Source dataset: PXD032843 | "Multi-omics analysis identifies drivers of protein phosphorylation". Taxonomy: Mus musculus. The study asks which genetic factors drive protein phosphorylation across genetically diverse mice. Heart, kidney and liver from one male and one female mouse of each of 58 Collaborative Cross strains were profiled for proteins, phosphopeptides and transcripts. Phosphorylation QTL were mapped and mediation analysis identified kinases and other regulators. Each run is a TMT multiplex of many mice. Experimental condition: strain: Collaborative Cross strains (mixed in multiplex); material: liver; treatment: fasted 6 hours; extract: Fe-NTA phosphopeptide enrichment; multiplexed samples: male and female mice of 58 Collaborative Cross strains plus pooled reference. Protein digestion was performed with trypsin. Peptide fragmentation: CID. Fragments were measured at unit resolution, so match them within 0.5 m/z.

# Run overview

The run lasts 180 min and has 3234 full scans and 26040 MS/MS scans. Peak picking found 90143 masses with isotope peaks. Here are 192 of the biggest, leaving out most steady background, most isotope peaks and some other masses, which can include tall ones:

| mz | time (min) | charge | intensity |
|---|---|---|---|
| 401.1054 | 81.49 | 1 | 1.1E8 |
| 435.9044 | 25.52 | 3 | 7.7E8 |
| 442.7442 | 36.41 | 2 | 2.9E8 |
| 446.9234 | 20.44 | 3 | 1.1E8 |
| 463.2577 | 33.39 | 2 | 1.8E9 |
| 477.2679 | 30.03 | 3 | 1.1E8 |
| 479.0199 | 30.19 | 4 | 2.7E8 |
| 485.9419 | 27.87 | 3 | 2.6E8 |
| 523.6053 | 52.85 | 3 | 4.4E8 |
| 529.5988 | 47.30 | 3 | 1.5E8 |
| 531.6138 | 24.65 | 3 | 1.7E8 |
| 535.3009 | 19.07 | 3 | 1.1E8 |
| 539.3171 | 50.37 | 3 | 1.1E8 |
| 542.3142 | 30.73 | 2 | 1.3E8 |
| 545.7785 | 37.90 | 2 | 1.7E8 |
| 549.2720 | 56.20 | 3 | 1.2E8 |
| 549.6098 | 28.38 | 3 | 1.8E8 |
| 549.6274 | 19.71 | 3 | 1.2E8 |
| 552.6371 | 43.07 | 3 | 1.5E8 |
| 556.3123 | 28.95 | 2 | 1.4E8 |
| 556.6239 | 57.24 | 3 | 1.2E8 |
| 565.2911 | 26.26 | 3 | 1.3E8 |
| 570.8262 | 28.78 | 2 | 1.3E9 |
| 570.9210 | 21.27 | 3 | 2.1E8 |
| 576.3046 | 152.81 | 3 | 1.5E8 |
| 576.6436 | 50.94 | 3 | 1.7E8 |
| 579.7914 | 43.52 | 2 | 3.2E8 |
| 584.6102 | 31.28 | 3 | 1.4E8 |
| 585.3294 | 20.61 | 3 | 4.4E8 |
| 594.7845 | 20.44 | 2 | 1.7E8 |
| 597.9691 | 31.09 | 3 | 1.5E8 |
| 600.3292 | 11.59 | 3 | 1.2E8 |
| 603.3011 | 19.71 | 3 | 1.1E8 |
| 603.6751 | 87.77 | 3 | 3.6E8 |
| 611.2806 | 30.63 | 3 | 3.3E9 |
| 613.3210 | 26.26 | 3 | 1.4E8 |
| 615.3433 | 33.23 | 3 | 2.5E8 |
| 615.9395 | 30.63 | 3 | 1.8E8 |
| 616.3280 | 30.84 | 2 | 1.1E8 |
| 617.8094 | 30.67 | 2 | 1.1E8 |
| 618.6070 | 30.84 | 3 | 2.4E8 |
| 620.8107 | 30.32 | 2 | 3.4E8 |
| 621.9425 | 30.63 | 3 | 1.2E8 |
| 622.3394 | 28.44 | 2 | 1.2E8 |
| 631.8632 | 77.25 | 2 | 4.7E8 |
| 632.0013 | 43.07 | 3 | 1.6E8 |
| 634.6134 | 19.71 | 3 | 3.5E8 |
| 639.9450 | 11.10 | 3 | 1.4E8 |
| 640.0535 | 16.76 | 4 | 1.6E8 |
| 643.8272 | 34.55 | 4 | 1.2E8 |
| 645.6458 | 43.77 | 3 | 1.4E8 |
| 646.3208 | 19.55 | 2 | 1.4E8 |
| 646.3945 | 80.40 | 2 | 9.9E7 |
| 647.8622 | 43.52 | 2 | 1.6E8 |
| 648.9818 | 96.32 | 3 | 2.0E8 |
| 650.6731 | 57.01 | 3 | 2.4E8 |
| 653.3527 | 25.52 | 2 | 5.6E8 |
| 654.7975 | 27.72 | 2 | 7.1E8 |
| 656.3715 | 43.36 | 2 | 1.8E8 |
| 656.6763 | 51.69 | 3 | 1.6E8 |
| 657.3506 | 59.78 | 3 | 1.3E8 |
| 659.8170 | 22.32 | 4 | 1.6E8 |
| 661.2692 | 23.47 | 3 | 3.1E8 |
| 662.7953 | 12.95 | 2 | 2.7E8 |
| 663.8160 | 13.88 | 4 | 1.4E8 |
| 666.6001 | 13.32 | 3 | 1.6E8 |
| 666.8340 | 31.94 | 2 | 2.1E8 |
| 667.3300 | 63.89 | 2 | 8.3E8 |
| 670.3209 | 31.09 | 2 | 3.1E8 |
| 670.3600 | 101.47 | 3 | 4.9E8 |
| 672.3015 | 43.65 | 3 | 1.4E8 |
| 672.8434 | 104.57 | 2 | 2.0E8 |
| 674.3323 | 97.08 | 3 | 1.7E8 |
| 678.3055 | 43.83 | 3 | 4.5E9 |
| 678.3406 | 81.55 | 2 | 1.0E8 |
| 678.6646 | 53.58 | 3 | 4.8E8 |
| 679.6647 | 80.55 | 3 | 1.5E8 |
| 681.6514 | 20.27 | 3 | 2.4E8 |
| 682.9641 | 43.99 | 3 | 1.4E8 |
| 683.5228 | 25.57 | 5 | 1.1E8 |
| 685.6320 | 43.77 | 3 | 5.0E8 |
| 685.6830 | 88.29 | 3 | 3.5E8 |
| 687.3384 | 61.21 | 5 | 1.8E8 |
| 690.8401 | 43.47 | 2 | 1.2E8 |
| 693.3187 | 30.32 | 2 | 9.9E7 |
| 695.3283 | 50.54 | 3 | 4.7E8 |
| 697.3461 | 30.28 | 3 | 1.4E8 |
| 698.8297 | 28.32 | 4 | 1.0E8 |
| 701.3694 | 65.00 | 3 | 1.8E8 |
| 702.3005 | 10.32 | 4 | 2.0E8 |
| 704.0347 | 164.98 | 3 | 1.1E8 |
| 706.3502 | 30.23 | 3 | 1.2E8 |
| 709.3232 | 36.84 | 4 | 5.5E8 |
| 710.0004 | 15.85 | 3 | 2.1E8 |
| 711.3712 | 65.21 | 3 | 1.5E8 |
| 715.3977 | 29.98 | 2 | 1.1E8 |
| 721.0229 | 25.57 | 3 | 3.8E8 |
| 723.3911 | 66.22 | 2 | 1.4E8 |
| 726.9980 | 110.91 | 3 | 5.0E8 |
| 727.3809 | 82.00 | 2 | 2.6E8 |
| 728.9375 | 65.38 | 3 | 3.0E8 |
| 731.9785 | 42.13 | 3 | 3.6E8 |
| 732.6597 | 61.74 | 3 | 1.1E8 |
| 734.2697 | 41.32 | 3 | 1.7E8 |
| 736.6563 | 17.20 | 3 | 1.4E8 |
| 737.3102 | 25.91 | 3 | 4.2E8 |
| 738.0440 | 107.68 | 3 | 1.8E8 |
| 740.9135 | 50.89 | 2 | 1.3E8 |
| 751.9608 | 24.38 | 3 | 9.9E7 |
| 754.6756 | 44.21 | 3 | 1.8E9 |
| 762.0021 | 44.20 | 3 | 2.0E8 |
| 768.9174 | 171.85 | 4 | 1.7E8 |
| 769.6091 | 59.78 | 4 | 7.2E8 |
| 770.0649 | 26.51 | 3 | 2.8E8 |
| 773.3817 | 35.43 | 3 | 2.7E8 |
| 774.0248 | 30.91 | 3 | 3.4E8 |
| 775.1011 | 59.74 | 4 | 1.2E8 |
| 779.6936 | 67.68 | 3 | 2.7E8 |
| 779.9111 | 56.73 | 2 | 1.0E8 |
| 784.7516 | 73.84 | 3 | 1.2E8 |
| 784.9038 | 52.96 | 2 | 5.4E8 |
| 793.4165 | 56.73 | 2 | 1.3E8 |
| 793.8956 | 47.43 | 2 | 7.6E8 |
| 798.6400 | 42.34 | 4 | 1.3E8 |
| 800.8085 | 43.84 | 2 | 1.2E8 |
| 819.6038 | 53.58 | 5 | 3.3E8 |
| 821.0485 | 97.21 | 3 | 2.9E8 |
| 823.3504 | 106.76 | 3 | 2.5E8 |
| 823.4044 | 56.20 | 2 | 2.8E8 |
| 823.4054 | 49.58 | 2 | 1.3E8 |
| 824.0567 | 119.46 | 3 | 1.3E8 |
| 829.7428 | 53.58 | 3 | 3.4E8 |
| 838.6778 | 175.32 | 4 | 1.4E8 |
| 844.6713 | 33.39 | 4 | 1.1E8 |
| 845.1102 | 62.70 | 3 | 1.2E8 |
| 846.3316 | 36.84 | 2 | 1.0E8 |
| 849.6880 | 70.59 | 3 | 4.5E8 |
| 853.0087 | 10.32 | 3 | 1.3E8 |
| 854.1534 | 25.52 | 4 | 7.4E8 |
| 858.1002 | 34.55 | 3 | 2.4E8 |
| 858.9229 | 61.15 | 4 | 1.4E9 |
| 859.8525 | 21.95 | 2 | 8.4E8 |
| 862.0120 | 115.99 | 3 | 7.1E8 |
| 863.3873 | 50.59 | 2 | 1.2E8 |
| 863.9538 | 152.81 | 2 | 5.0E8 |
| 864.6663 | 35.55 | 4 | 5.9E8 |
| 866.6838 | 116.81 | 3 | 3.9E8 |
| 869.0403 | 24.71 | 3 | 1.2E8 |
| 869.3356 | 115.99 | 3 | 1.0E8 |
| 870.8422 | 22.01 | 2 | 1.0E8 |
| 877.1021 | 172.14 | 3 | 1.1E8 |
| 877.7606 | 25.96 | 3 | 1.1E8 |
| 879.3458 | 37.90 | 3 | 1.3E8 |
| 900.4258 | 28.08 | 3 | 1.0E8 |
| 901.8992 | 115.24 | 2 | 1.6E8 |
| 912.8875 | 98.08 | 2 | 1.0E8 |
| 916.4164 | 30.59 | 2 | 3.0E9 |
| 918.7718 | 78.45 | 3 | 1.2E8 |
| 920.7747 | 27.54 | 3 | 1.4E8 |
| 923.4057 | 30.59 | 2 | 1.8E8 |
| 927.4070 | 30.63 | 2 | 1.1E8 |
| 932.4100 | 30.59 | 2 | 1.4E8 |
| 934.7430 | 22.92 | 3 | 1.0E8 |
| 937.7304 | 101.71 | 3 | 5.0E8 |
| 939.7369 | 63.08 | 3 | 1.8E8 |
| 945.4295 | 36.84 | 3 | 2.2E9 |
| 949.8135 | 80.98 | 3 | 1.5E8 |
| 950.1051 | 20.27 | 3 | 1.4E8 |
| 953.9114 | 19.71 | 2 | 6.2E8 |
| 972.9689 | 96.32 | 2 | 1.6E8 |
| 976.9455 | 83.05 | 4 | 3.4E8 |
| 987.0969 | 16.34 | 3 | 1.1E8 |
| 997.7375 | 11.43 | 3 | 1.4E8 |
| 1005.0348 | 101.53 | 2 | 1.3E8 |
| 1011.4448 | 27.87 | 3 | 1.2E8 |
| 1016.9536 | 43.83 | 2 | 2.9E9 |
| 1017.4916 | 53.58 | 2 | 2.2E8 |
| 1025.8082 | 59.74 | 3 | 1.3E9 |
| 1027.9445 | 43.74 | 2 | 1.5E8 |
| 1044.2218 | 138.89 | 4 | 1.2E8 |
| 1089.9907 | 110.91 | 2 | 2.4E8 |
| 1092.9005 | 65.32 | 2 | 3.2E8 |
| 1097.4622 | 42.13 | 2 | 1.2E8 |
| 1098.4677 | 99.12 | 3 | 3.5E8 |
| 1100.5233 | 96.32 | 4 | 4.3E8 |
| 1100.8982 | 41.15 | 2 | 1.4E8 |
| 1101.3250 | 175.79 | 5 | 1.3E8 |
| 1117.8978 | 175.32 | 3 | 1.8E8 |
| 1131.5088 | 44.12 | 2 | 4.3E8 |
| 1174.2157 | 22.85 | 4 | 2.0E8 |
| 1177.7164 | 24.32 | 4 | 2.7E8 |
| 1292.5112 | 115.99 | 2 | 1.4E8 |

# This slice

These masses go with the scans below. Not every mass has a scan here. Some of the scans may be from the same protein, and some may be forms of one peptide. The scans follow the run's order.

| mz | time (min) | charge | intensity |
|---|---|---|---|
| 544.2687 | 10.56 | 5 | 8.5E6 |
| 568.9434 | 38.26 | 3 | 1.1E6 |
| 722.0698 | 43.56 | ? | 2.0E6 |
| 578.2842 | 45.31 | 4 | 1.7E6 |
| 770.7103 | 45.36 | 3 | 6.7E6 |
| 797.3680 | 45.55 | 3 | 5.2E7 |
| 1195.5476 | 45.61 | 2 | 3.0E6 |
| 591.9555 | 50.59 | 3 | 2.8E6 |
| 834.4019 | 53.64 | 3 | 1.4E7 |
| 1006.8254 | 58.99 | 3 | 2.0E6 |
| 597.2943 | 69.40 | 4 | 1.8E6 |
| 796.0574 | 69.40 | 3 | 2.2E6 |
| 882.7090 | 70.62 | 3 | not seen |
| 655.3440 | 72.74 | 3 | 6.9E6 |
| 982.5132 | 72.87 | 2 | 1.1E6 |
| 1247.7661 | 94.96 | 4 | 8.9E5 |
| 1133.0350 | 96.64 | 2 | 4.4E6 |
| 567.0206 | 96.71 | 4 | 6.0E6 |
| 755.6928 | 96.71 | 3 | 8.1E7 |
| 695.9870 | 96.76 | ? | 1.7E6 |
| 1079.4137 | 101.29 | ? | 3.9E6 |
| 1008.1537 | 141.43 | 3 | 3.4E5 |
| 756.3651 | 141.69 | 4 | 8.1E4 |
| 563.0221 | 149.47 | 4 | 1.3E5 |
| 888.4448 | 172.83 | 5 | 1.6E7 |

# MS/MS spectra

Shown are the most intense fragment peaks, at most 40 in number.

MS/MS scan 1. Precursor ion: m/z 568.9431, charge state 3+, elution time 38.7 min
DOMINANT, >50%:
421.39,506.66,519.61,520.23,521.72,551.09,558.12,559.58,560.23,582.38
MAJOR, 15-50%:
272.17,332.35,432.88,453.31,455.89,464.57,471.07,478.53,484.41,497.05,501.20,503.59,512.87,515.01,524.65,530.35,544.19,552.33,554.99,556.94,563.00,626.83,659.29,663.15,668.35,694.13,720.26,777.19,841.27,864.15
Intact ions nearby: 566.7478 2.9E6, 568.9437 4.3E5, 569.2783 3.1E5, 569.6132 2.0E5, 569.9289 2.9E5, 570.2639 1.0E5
Peptide candidates:
1. [TMT6plex]-GDVGPGESGGPLT[Phospho]PR [confident]
Matched peaks:
421.39 → b(7)^2+
558.12 → b(4)
521.72 → b(10)^2+
777.19 → y(7)
663.15 → y(5)
668.35 → b(13)-H3PO4^2+
453.31 → y(3)
563.00 → precursor-H2O^3+
272.17 → y(2)
720.26 → y(6)
464.57 → b(8)^2+
432.88 → y(8)^2+
694.13 → b(6)-H2O
864.15 → y(8)
497.05 → y(9)^2+
501.20 → b(3)
512.87 → b(10)-H2O^2+
455.89 → b(8)-H2O^2+
626.83 → b(12)^2+
841.27 → b(7)

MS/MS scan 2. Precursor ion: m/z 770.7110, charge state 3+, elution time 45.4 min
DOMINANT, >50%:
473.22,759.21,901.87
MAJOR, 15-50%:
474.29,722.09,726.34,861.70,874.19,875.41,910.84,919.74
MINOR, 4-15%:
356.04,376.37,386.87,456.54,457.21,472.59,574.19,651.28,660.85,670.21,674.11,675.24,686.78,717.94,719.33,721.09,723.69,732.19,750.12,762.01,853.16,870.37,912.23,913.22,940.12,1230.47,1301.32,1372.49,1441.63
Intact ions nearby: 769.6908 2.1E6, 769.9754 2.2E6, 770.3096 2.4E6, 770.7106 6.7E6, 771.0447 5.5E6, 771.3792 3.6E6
Peptide candidates:
1. [TMT6plex]-EEVASEPEEAAS[Phospho]PTTPK[TMT6plex] [probable]
Matched peaks:
473.22 → y(2)
910.84 → b(15)-H2O^2+ or b(15)-NH3^2+
474.29 → y(2) M+1
874.19 → b(6)
919.74 → b(15)^2+
386.87 → y(5)^2+
651.28 → b(10)^2+
675.24 → y(4)
670.21 → y(10)^2+
574.19 → y(3)
686.78 → b(11)^2+
870.37 → b(15)-H3PO4^2+
721.09 → b(12)-H3PO4^2+
376.37 → y(1)
719.33 → y(11)^2+
853.16 → y(14)-H2O^2+
456.54 → y(7)-H3PO4^2+

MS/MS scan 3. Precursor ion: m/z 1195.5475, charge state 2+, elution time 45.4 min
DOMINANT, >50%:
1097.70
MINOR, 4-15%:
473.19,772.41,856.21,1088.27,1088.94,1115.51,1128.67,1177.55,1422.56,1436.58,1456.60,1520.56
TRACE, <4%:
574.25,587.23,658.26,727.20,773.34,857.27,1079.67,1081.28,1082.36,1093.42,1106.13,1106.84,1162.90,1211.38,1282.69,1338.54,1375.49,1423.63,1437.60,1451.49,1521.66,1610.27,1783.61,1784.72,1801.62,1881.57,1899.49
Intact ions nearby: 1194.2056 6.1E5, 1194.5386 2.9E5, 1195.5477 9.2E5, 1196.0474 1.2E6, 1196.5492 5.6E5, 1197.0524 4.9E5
Peptide candidates:
1. [TMT6plex]-EEVAS[Phospho]EPEEAAS[Phospho]PTTPK[TMT6plex] [confident]
Matched peaks:
473.19 → y(2)
772.41 → y(5)
856.21 → b(6)-H3PO4
1520.56 → b(12)-H3PO4
1436.58 → y(11)
1521.66 → b(12)-H3PO4 M+1
1338.54 → y(11)-H3PO4
727.20 → b(5)-H3PO4
857.27 → b(6)-H3PO4 M+1
773.34 → y(5) M+1
1282.69 → b(10)-H3PO4
587.23 → b(3)
1451.49 → b(11)
1082.36 → b(8)-H3PO4
1437.60 → y(11) M+1
574.25 → y(3)
1211.38 → b(9)-H3PO4

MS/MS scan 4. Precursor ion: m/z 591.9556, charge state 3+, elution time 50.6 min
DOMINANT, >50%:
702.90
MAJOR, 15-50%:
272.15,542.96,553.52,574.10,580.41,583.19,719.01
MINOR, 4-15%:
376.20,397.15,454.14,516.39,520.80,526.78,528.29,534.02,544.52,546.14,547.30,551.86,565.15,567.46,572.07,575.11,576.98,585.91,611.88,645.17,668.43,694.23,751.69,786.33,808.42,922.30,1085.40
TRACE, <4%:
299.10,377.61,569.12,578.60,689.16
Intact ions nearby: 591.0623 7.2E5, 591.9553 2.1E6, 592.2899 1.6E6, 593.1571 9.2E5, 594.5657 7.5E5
Peptide candidates:
1. [TMT6plex]-TQSVYNYHLS[Phospho]PR [confident]
Matched peaks:
702.90 → b(10)-H3PO4^2+
542.96 → b(7)^2+
272.15 → y(2)
534.02 → y(4)-H2O or b(7)-H2O^2+
454.14 → y(4)-H3PO4
645.17 → b(4)
551.86 → y(4)
565.15 → y(8)^2+
611.88 → b(8)^2+
922.30 → b(6)
528.29 → b(3)-H2O
546.14 → b(3)
668.43 → b(9)^2+
516.39 → y(8)-H3PO4^2+
1085.40 → b(7)
808.42 → b(5)
585.91 → precursor-H2O^3+
689.16 → y(5)

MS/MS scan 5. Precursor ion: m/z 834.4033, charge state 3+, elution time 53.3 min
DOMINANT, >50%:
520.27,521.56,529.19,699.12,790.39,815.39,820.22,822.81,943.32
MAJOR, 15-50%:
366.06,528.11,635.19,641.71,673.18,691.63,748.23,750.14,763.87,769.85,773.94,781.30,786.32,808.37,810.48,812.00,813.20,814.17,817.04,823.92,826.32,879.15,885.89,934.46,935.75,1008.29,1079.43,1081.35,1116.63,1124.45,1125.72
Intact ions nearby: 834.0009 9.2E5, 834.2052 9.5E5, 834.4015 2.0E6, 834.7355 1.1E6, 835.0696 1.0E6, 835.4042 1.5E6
Peptide candidates: not identified

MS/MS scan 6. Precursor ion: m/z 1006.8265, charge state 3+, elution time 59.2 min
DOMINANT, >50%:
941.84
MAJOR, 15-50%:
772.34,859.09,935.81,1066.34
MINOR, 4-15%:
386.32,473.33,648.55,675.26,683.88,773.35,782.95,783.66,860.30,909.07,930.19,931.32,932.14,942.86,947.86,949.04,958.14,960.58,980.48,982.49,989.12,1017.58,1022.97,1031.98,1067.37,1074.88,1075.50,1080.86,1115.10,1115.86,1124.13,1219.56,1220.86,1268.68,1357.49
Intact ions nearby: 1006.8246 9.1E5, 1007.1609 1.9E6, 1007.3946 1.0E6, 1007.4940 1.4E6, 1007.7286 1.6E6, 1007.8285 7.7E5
Peptide candidates:
1. [TMT6plex]-SS[Phospho]PK[TMT6plex]EEVAS[Phospho]EPEEAASPTTPK[TMT6plex] [likely]
2. [TMT6plex]-S[Phospho]SPK[TMT6plex]EEVAS[Phospho]EPEEAASPTTPK[TMT6plex] [unlikely]
Positional isomers that this scan does not fully resolve.
Matched peaks for the first candidate:
935.81 → b(12)-H2O^2+
772.34 → y(5)
859.09 → y(6)
782.95 → b(10)-H3PO4^2+
1219.56 → y(18)^2+
773.35 → y(5) M+1
1080.86 → b(15)^2+
930.19 → y(7)
473.33 → y(2)
931.32 → y(7) M+1
683.88 → b(8)^2+
675.26 → y(4)
960.58 → b(13)-H3PO4^2+
1074.88 → b(16)-H3PO4^2+

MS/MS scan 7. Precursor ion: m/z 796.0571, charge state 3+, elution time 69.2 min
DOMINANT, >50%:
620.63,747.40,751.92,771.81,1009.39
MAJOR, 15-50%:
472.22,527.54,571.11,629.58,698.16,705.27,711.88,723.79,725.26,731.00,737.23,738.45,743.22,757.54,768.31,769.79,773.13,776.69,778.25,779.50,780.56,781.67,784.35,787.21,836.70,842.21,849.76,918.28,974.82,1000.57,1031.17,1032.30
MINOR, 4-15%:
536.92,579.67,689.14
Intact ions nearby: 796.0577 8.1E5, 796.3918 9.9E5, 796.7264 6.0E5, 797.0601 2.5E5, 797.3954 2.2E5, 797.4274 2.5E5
Compared with scan 4, the neutral mass is about 612.30 Da heavier. The peaks in common include that scan's y(5). Moved by the same mass, divided by the ion's charge: scan 4's b(8)^2+ to 918.28 (b(13)^2+ here), b(9)^2+ to 974.82 (b(14)^2+ here).
Peptide candidates:
1. [TMT6plex]-YLQAHTQSVYNYHLS[Phospho]PR [confident]
Matched peaks:
1009.39 → b(15)-H3PO4^2+
620.63 → b(9)-H2O^2+
918.28 → b(13)^2+
768.31 → b(11)^2+
472.22 → b(6)^2+
849.76 → b(12)^2+
974.82 → b(14)^2+
705.27 → b(4)
773.13 → y(12)^2+
629.58 → b(9)^2+
689.14 → y(5)

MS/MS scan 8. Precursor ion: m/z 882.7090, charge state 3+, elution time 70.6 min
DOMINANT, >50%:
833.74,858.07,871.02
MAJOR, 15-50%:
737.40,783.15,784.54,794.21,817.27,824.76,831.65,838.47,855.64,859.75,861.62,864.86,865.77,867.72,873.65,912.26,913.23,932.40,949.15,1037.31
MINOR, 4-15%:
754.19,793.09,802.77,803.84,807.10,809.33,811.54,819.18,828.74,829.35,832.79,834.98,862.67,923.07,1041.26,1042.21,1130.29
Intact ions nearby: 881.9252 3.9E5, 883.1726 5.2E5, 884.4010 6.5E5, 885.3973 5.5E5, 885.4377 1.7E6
Peptide candidates:
1. [TMT6plex]-GSVSDC[Carbamidomethyl]SDGTS[Phospho]ELEEPLGEDPR selected as M+1 [unlikely]
2. [TMT6plex]-GSVS[Phospho]DC[Carbamidomethyl]SDGTSELEEPLGEDPR selected as M+1 [unlikely]
3. [TMT6plex]-GS[Phospho]VSDC[Carbamidomethyl]SDGTSELEEPLGEDPR selected as M+1 [unlikely]
4. [TMT6plex]-GSVSDC[Carbamidomethyl]S[Phospho]DGTSELEEPLGEDPR selected as M+1 [unlikely]
Positional isomers that this scan does not fully resolve.
Matched peaks for the first candidate:
867.72 → b(14)^2+
783.15 → y(7)
817.27 → b(6)-H2O
912.26 → y(8)
1037.31 → b(8)
802.77 → b(13)^2+
1041.26 → y(9)

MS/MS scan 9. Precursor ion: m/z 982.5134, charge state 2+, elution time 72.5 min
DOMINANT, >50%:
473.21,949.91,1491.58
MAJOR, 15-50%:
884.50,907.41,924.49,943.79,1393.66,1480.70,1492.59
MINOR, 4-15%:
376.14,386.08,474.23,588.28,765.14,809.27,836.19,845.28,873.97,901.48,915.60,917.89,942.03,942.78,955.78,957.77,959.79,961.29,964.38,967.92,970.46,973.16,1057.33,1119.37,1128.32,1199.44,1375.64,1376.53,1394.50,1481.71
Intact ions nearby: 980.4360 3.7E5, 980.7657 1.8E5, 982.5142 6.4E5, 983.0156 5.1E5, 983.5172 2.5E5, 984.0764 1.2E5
Peptide candidates:
1. [TMT6plex]-SS[Phospho]PALAAPDASVDPK[TMT6plex] [probable]
2. [TMT6plex]-S[Phospho]SPALAAPDASVDPK[TMT6plex] [unlikely]
Positional isomers that this scan does not fully resolve.
Matched peaks for the first candidate:
473.21 → y(2)
1491.58 → b(13)
1492.59 → b(13) M+1
1480.70 → y(13)
907.41 → b(7)
1393.66 → b(13)-H3PO4
836.19 → b(6)
765.14 → b(5)
1199.44 → y(10)
1119.37 → b(9)
1057.33 → y(8)
386.08 → b(2)-H3PO4
1128.32 → y(9)
845.28 → y(6)
1481.71 → y(13) M+1
973.16 → precursor-H2O^2+
1394.50 → b(13)-H3PO4 M+1
474.23 → y(2) M+1
809.27 → b(7)-H3PO4
588.28 → y(3)
376.14 → y(1)

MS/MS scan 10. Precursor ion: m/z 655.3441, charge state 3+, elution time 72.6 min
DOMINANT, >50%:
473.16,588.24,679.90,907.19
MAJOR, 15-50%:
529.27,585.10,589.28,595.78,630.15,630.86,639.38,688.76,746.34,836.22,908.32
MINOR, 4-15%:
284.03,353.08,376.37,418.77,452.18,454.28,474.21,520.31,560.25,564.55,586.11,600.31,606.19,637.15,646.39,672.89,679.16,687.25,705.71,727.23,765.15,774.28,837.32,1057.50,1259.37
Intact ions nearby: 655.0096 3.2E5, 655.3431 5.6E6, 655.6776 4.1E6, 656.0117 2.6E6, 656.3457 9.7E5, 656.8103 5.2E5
Same neutral mass as scan 9, at another charge and at about the same time. Shared peaks include that scan's b(5), b(6), b(7), y(2), y(3) and y(8).
Peptide candidates:
1. [TMT6plex]-SS[Phospho]PALAAPDASVDPK[TMT6plex] [probable]
2. [TMT6plex]-S[Phospho]SPALAAPDASVDPK[TMT6plex] [unlikely]
Positional isomers that this scan does not fully resolve.
Matched peaks for the first candidate:
588.24 → y(3)
679.90 → b(12)-H2O^2+
907.19 → b(7)
473.16 → y(2)
529.27 → y(8)^2+
595.78 → b(10)^2+
688.76 → b(12)^2+
836.22 → b(6)
630.15 → b(11)-H2O^2+
908.32 → b(7) M+1
589.28 → y(3) M+1
746.34 → b(13)^2+
639.38 → b(11)^2+
765.15 → b(5)
687.25 → y(4)
474.21 → y(2) M+1
774.28 → y(5)
520.31 → y(8)-H2O^2+
1057.50 → y(8)
1259.37 → b(11)-H2O
564.55 → y(9)^2+
837.32 → b(6) M+1
560.25 → b(9)^2+
600.31 → y(10)^2+

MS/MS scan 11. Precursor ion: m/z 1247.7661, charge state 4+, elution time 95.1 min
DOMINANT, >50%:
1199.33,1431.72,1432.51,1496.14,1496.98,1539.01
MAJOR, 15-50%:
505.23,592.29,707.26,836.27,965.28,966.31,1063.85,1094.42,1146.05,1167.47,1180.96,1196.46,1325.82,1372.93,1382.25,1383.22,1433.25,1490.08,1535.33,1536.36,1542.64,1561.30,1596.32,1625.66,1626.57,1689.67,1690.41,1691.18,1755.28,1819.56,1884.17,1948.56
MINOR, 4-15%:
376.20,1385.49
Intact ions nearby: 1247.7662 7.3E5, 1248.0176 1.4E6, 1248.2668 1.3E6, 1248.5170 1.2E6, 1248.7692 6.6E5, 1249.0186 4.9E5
Peptide candidates:
1. [TMT6plex]-DDS[Phospho]QSLEDDSGK[TMT6plex]EDDDAEC[Carbamidomethyl]LVEEEEEEEEEEEDSEK[TMT6plex] [unlikely]
2. [TMT6plex]-DDSQS[Phospho]LEDDSGK[TMT6plex]EDDDAEC[Carbamidomethyl]LVEEEEEEEEEEEDSEK[TMT6plex] [unlikely]
3. [TMT6plex]-DDSQSLEDDS[Phospho]GK[TMT6plex]EDDDAEC[Carbamidomethyl]LVEEEEEEEEEEEDSEK[TMT6plex] [unlikely]
Positional isomers that this scan does not fully resolve.
Matched peaks for the first candidate:
1496.14 → b(22)^2+
1431.72 → b(21)^2+
1199.33 → b(8)
1625.66 → b(24)^2+
1382.25 → b(20)^2+
707.26 → y(4)
836.27 → y(5)
592.29 → y(3)
1689.67 → b(25)^2+
1180.96 → b(17)^2+
1196.46 → b(18)-H3PO4^2+ or y(26)^3+
1094.42 → y(7)
965.28 → y(6)
1325.82 → b(19)^2+
1372.93 → b(20)-H2O^2+
1542.64 → y(35)-H2O^3+
505.23 → y(2)
1063.85 → y(15)^2+
376.20 → y(1)

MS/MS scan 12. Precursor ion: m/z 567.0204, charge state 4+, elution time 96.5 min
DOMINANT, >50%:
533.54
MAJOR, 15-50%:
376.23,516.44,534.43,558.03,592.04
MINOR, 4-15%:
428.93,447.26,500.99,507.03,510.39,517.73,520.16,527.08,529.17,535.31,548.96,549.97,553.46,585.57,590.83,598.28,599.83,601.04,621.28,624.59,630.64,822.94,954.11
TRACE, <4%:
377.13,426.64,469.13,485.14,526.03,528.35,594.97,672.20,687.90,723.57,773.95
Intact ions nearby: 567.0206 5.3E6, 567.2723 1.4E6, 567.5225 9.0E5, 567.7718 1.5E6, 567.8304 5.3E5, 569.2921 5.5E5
Peptide candidates:
1. [TMT6plex]-EELAS[Phospho]DLEEM[Oxidation]ATSSAK[TMT6plex] [confident]
Matched peaks:
376.23 → y(1)
447.26 → y(2)
599.83 → y(9)^2+
822.94 → b(12)^2+
621.28 → y(4)
954.11 → y(15)^2+
773.95 → b(12)-H3PO4^2+
377.13 → y(1) M+1
687.90 → b(10)-H3PO4^2+

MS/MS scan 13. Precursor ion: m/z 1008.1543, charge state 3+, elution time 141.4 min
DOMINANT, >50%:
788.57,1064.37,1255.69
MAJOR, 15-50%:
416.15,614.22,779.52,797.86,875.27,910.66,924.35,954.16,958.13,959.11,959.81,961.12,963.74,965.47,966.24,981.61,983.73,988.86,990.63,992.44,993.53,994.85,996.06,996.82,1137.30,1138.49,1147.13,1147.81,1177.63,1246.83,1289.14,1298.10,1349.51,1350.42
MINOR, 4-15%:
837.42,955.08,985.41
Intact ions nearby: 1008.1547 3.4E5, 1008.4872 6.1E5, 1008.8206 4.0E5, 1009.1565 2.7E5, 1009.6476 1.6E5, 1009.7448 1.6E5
Peptide candidates:
1. [TMT6plex]-TPADTGFAFPDWAYK[TMT6plex]PESS[Phospho]PGSR [likely]
2. [TMT6plex]-TPADTGFAFPDWAYK[TMT6plex]PES[Phospho]SPGSR [unlikely]
Positional isomers that this scan does not fully resolve.
Matched peaks for the first candidate:
1064.37 → b(15)^2+
788.57 → y(12)-H3PO4^2+
990.63 → b(8)
614.22 → b(4)
416.15 → y(4)
1137.30 → b(9)
1289.14 → y(21)-H2O^2+
1298.10 → y(21)^2+
1349.51 → b(11)
1138.49 → b(9) M+1
837.42 → y(12)^2+

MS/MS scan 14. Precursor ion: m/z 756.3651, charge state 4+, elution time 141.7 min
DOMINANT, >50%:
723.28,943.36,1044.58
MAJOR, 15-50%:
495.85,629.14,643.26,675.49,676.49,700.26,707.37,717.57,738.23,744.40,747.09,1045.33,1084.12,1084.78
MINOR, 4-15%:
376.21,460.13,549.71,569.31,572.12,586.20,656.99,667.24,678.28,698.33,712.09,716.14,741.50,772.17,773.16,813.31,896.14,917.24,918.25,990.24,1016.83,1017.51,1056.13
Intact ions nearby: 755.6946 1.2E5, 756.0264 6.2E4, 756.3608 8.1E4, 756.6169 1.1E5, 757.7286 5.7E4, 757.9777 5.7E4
Peptide candidates:
1. [TMT6plex]-TPADTGFAFPDWAYK[TMT6plex]PESS[Phospho]PGSR [likely]
2. [TMT6plex]-TPADTGFAFPDWAYK[TMT6plex]PES[Phospho]SPGSR [unlikely]
3. [TMT6plex]-TPADTGFAFPDWAYK[TMT6plex]PESSPGS[Phospho]R [unlikely]
Positional isomers that this scan does not fully resolve.
Matched peaks for the first candidate:
943.36 → y(14)^2+
744.40 → y(11)^2+
675.49 → b(11)^2+
896.14 → y(8)
1016.83 → y(15)^2+

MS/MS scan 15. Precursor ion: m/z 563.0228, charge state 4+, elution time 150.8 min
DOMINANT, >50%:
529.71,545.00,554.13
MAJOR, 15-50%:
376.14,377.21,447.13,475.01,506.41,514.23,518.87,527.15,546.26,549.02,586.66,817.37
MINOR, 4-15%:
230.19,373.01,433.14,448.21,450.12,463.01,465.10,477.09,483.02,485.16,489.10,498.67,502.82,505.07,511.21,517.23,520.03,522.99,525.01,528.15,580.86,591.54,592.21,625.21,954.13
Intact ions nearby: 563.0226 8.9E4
Relative to scan 12, this peptide measures about 15.99 Da lighter. Recurring here: scan 12's y(1) and y(2). Moved by the same mass, divided by the ion's charge: that scan's y(9)^2+ to 592.21.
Peptide candidates:
1. [TMT6plex]-EELAS[Phospho]DLEEMATSSAK[TMT6plex] [likely]
2. [TMT6plex]-EELASDLEEMATSS[Phospho]AK[TMT6plex] [unlikely]
3. [TMT6plex]-EELASDLEEMATS[Phospho]SAK[TMT6plex] [unlikely]
Positional isomers that this scan does not fully resolve.
Matched peaks for the first candidate:
376.14 → y(1)
527.15 → y(8)^2+
447.13 → y(2)
517.23 → y(3)-NH3
592.21 → y(9)^2+
463.01 → y(7)^2+
448.21 → y(2) M+1

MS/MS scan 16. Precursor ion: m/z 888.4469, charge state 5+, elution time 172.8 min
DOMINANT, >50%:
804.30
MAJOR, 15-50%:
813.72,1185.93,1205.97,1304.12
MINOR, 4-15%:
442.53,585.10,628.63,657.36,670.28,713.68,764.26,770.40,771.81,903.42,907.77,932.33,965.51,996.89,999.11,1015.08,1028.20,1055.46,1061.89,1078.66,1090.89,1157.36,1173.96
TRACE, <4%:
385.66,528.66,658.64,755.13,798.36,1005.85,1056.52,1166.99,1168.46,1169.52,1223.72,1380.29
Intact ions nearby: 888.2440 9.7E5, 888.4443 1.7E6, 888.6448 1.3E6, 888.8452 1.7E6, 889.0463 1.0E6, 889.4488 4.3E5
Peptide candidates:
1. [TMT6plex]-EALNIIGDISTSTVSTPVPPPVDDTWLQNTSGHS[Phospho]PTPQR selected as M+1 [possible]
2. [TMT6plex]-EALNIIGDISTSTVSTPVPPPVDDTWLQNTSGHSPT[Phospho]PQR selected as M+1 [unlikely]
3. [TMT6plex]-EALNIIGDISTSTVSTPVPPPVDDTWLQNTS[Phospho]GHSPTPQR selected as M+1 [unlikely]
Positional isomers that this scan does not fully resolve.
Matched peaks for the first candidate:
804.30 → y(21)^3+ or y(7)-H3PO4
1205.97 → y(21)^2+
1185.93 → y(33)^3+
1090.89 → y(30)^3+
903.42 → y(24)^3+
770.40 → b(5)
771.81 → y(20)^3+
1157.36 → y(20)^2+
657.36 → b(4)
1055.46 → b(8)
1056.52 → b(8) M+1

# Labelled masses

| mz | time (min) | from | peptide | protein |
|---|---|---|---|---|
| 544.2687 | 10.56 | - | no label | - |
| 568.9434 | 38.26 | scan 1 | [TMT6plex]-GDVGPGESGGPLT[Phospho]PR | Erf |
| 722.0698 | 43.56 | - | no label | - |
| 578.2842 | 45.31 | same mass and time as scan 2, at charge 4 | [TMT6plex]-EEVASEPEEAAS[Phospho]PTTPK[TMT6plex] | Nop56 |
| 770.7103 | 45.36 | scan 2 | [TMT6plex]-EEVASEPEEAAS[Phospho]PTTPK[TMT6plex] | Nop56 |
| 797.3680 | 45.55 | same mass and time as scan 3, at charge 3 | [TMT6plex]-EEVAS[Phospho]EPEEAAS[Phospho]PTTPK[TMT6plex] | Nop56 |
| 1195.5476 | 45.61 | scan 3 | [TMT6plex]-EEVAS[Phospho]EPEEAAS[Phospho]PTTPK[TMT6plex] | Nop56 |
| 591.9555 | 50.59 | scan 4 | [TMT6plex]-TQSVYNYHLS[Phospho]PR | Erf |
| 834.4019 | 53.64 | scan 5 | no label | - |
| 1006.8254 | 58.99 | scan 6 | [TMT6plex]-SS[Phospho]PK[TMT6plex]EEVAS[Phospho]EPEEAASPTTPK[TMT6plex] (site uncertain) | Nop56 |
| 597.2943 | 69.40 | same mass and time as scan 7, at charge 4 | [TMT6plex]-YLQAHTQSVYNYHLS[Phospho]PR | Erf |
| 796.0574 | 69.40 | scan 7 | [TMT6plex]-YLQAHTQSVYNYHLS[Phospho]PR | Erf |
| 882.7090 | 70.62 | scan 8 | [TMT6plex]-GSVSDC[Carbamidomethyl]SDGTS[Phospho]ELEEPLGEDPR selected as M+1 (only a guess) | Erf, if the peptide is right |
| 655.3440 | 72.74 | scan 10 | [TMT6plex]-SS[Phospho]PALAAPDASVDPK[TMT6plex] (site uncertain) | Arid1b |
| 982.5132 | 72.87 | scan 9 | [TMT6plex]-SS[Phospho]PALAAPDASVDPK[TMT6plex] (site uncertain) | Arid1b |
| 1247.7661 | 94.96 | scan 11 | [TMT6plex]-DDS[Phospho]QSLEDDSGK[TMT6plex]EDDDAEC[Carbamidomethyl]LVEEEEEEEEEEEDSEK[TMT6plex] (site uncertain) | Arid1b |
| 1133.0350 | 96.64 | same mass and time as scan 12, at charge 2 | [TMT6plex]-EELAS[Phospho]DLEEM[Oxidation]ATSSAK[TMT6plex] | Nop56 |
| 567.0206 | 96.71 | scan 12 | [TMT6plex]-EELAS[Phospho]DLEEM[Oxidation]ATSSAK[TMT6plex] | Nop56 |
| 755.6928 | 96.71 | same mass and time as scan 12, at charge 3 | [TMT6plex]-EELAS[Phospho]DLEEM[Oxidation]ATSSAK[TMT6plex] | Nop56 |
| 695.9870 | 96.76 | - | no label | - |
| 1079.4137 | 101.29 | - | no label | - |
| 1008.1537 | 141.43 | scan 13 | [TMT6plex]-TPADTGFAFPDWAYK[TMT6plex]PESS[Phospho]PGSR (site uncertain) | Erf |
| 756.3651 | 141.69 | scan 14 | [TMT6plex]-TPADTGFAFPDWAYK[TMT6plex]PESS[Phospho]PGSR (site uncertain) | Erf |
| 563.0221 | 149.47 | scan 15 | [TMT6plex]-EELAS[Phospho]DLEEMATSSAK[TMT6plex] (site uncertain) | Nop56 |
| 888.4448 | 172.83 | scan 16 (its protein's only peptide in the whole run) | [TMT6plex]-EALNIIGDISTSTVSTPVPPPVDDTWLQNTSGHS[Phospho]PTPQR selected as M+1 (only a guess) | Dnm2, if the peptide is right (rests on one peptide) |

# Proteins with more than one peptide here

- Scans 1, 4, 7, 13 and 14: 4 peptides of ETS domain-containing transcription factor ERF (Erf, P70459). These scans cover residues 3-25, 313-329 and 517-531 of its 551 residues. Scan 8 may belong here too.
- Scans 2, 3, 6, 12 and 15: 3 peptides of Nucleolar protein 56 (Nop56, Q9D6Z1). These scans cover residues 509-524 and 528-548 of its 580 residues.
- Scans 9, 10 and 11: 2 peptides of AT-rich interactive domain-containing protein 1B (Arid1b, E9Q4N7). These scans cover residues 1776-1811 and 1818-1832 of its 2306 residues.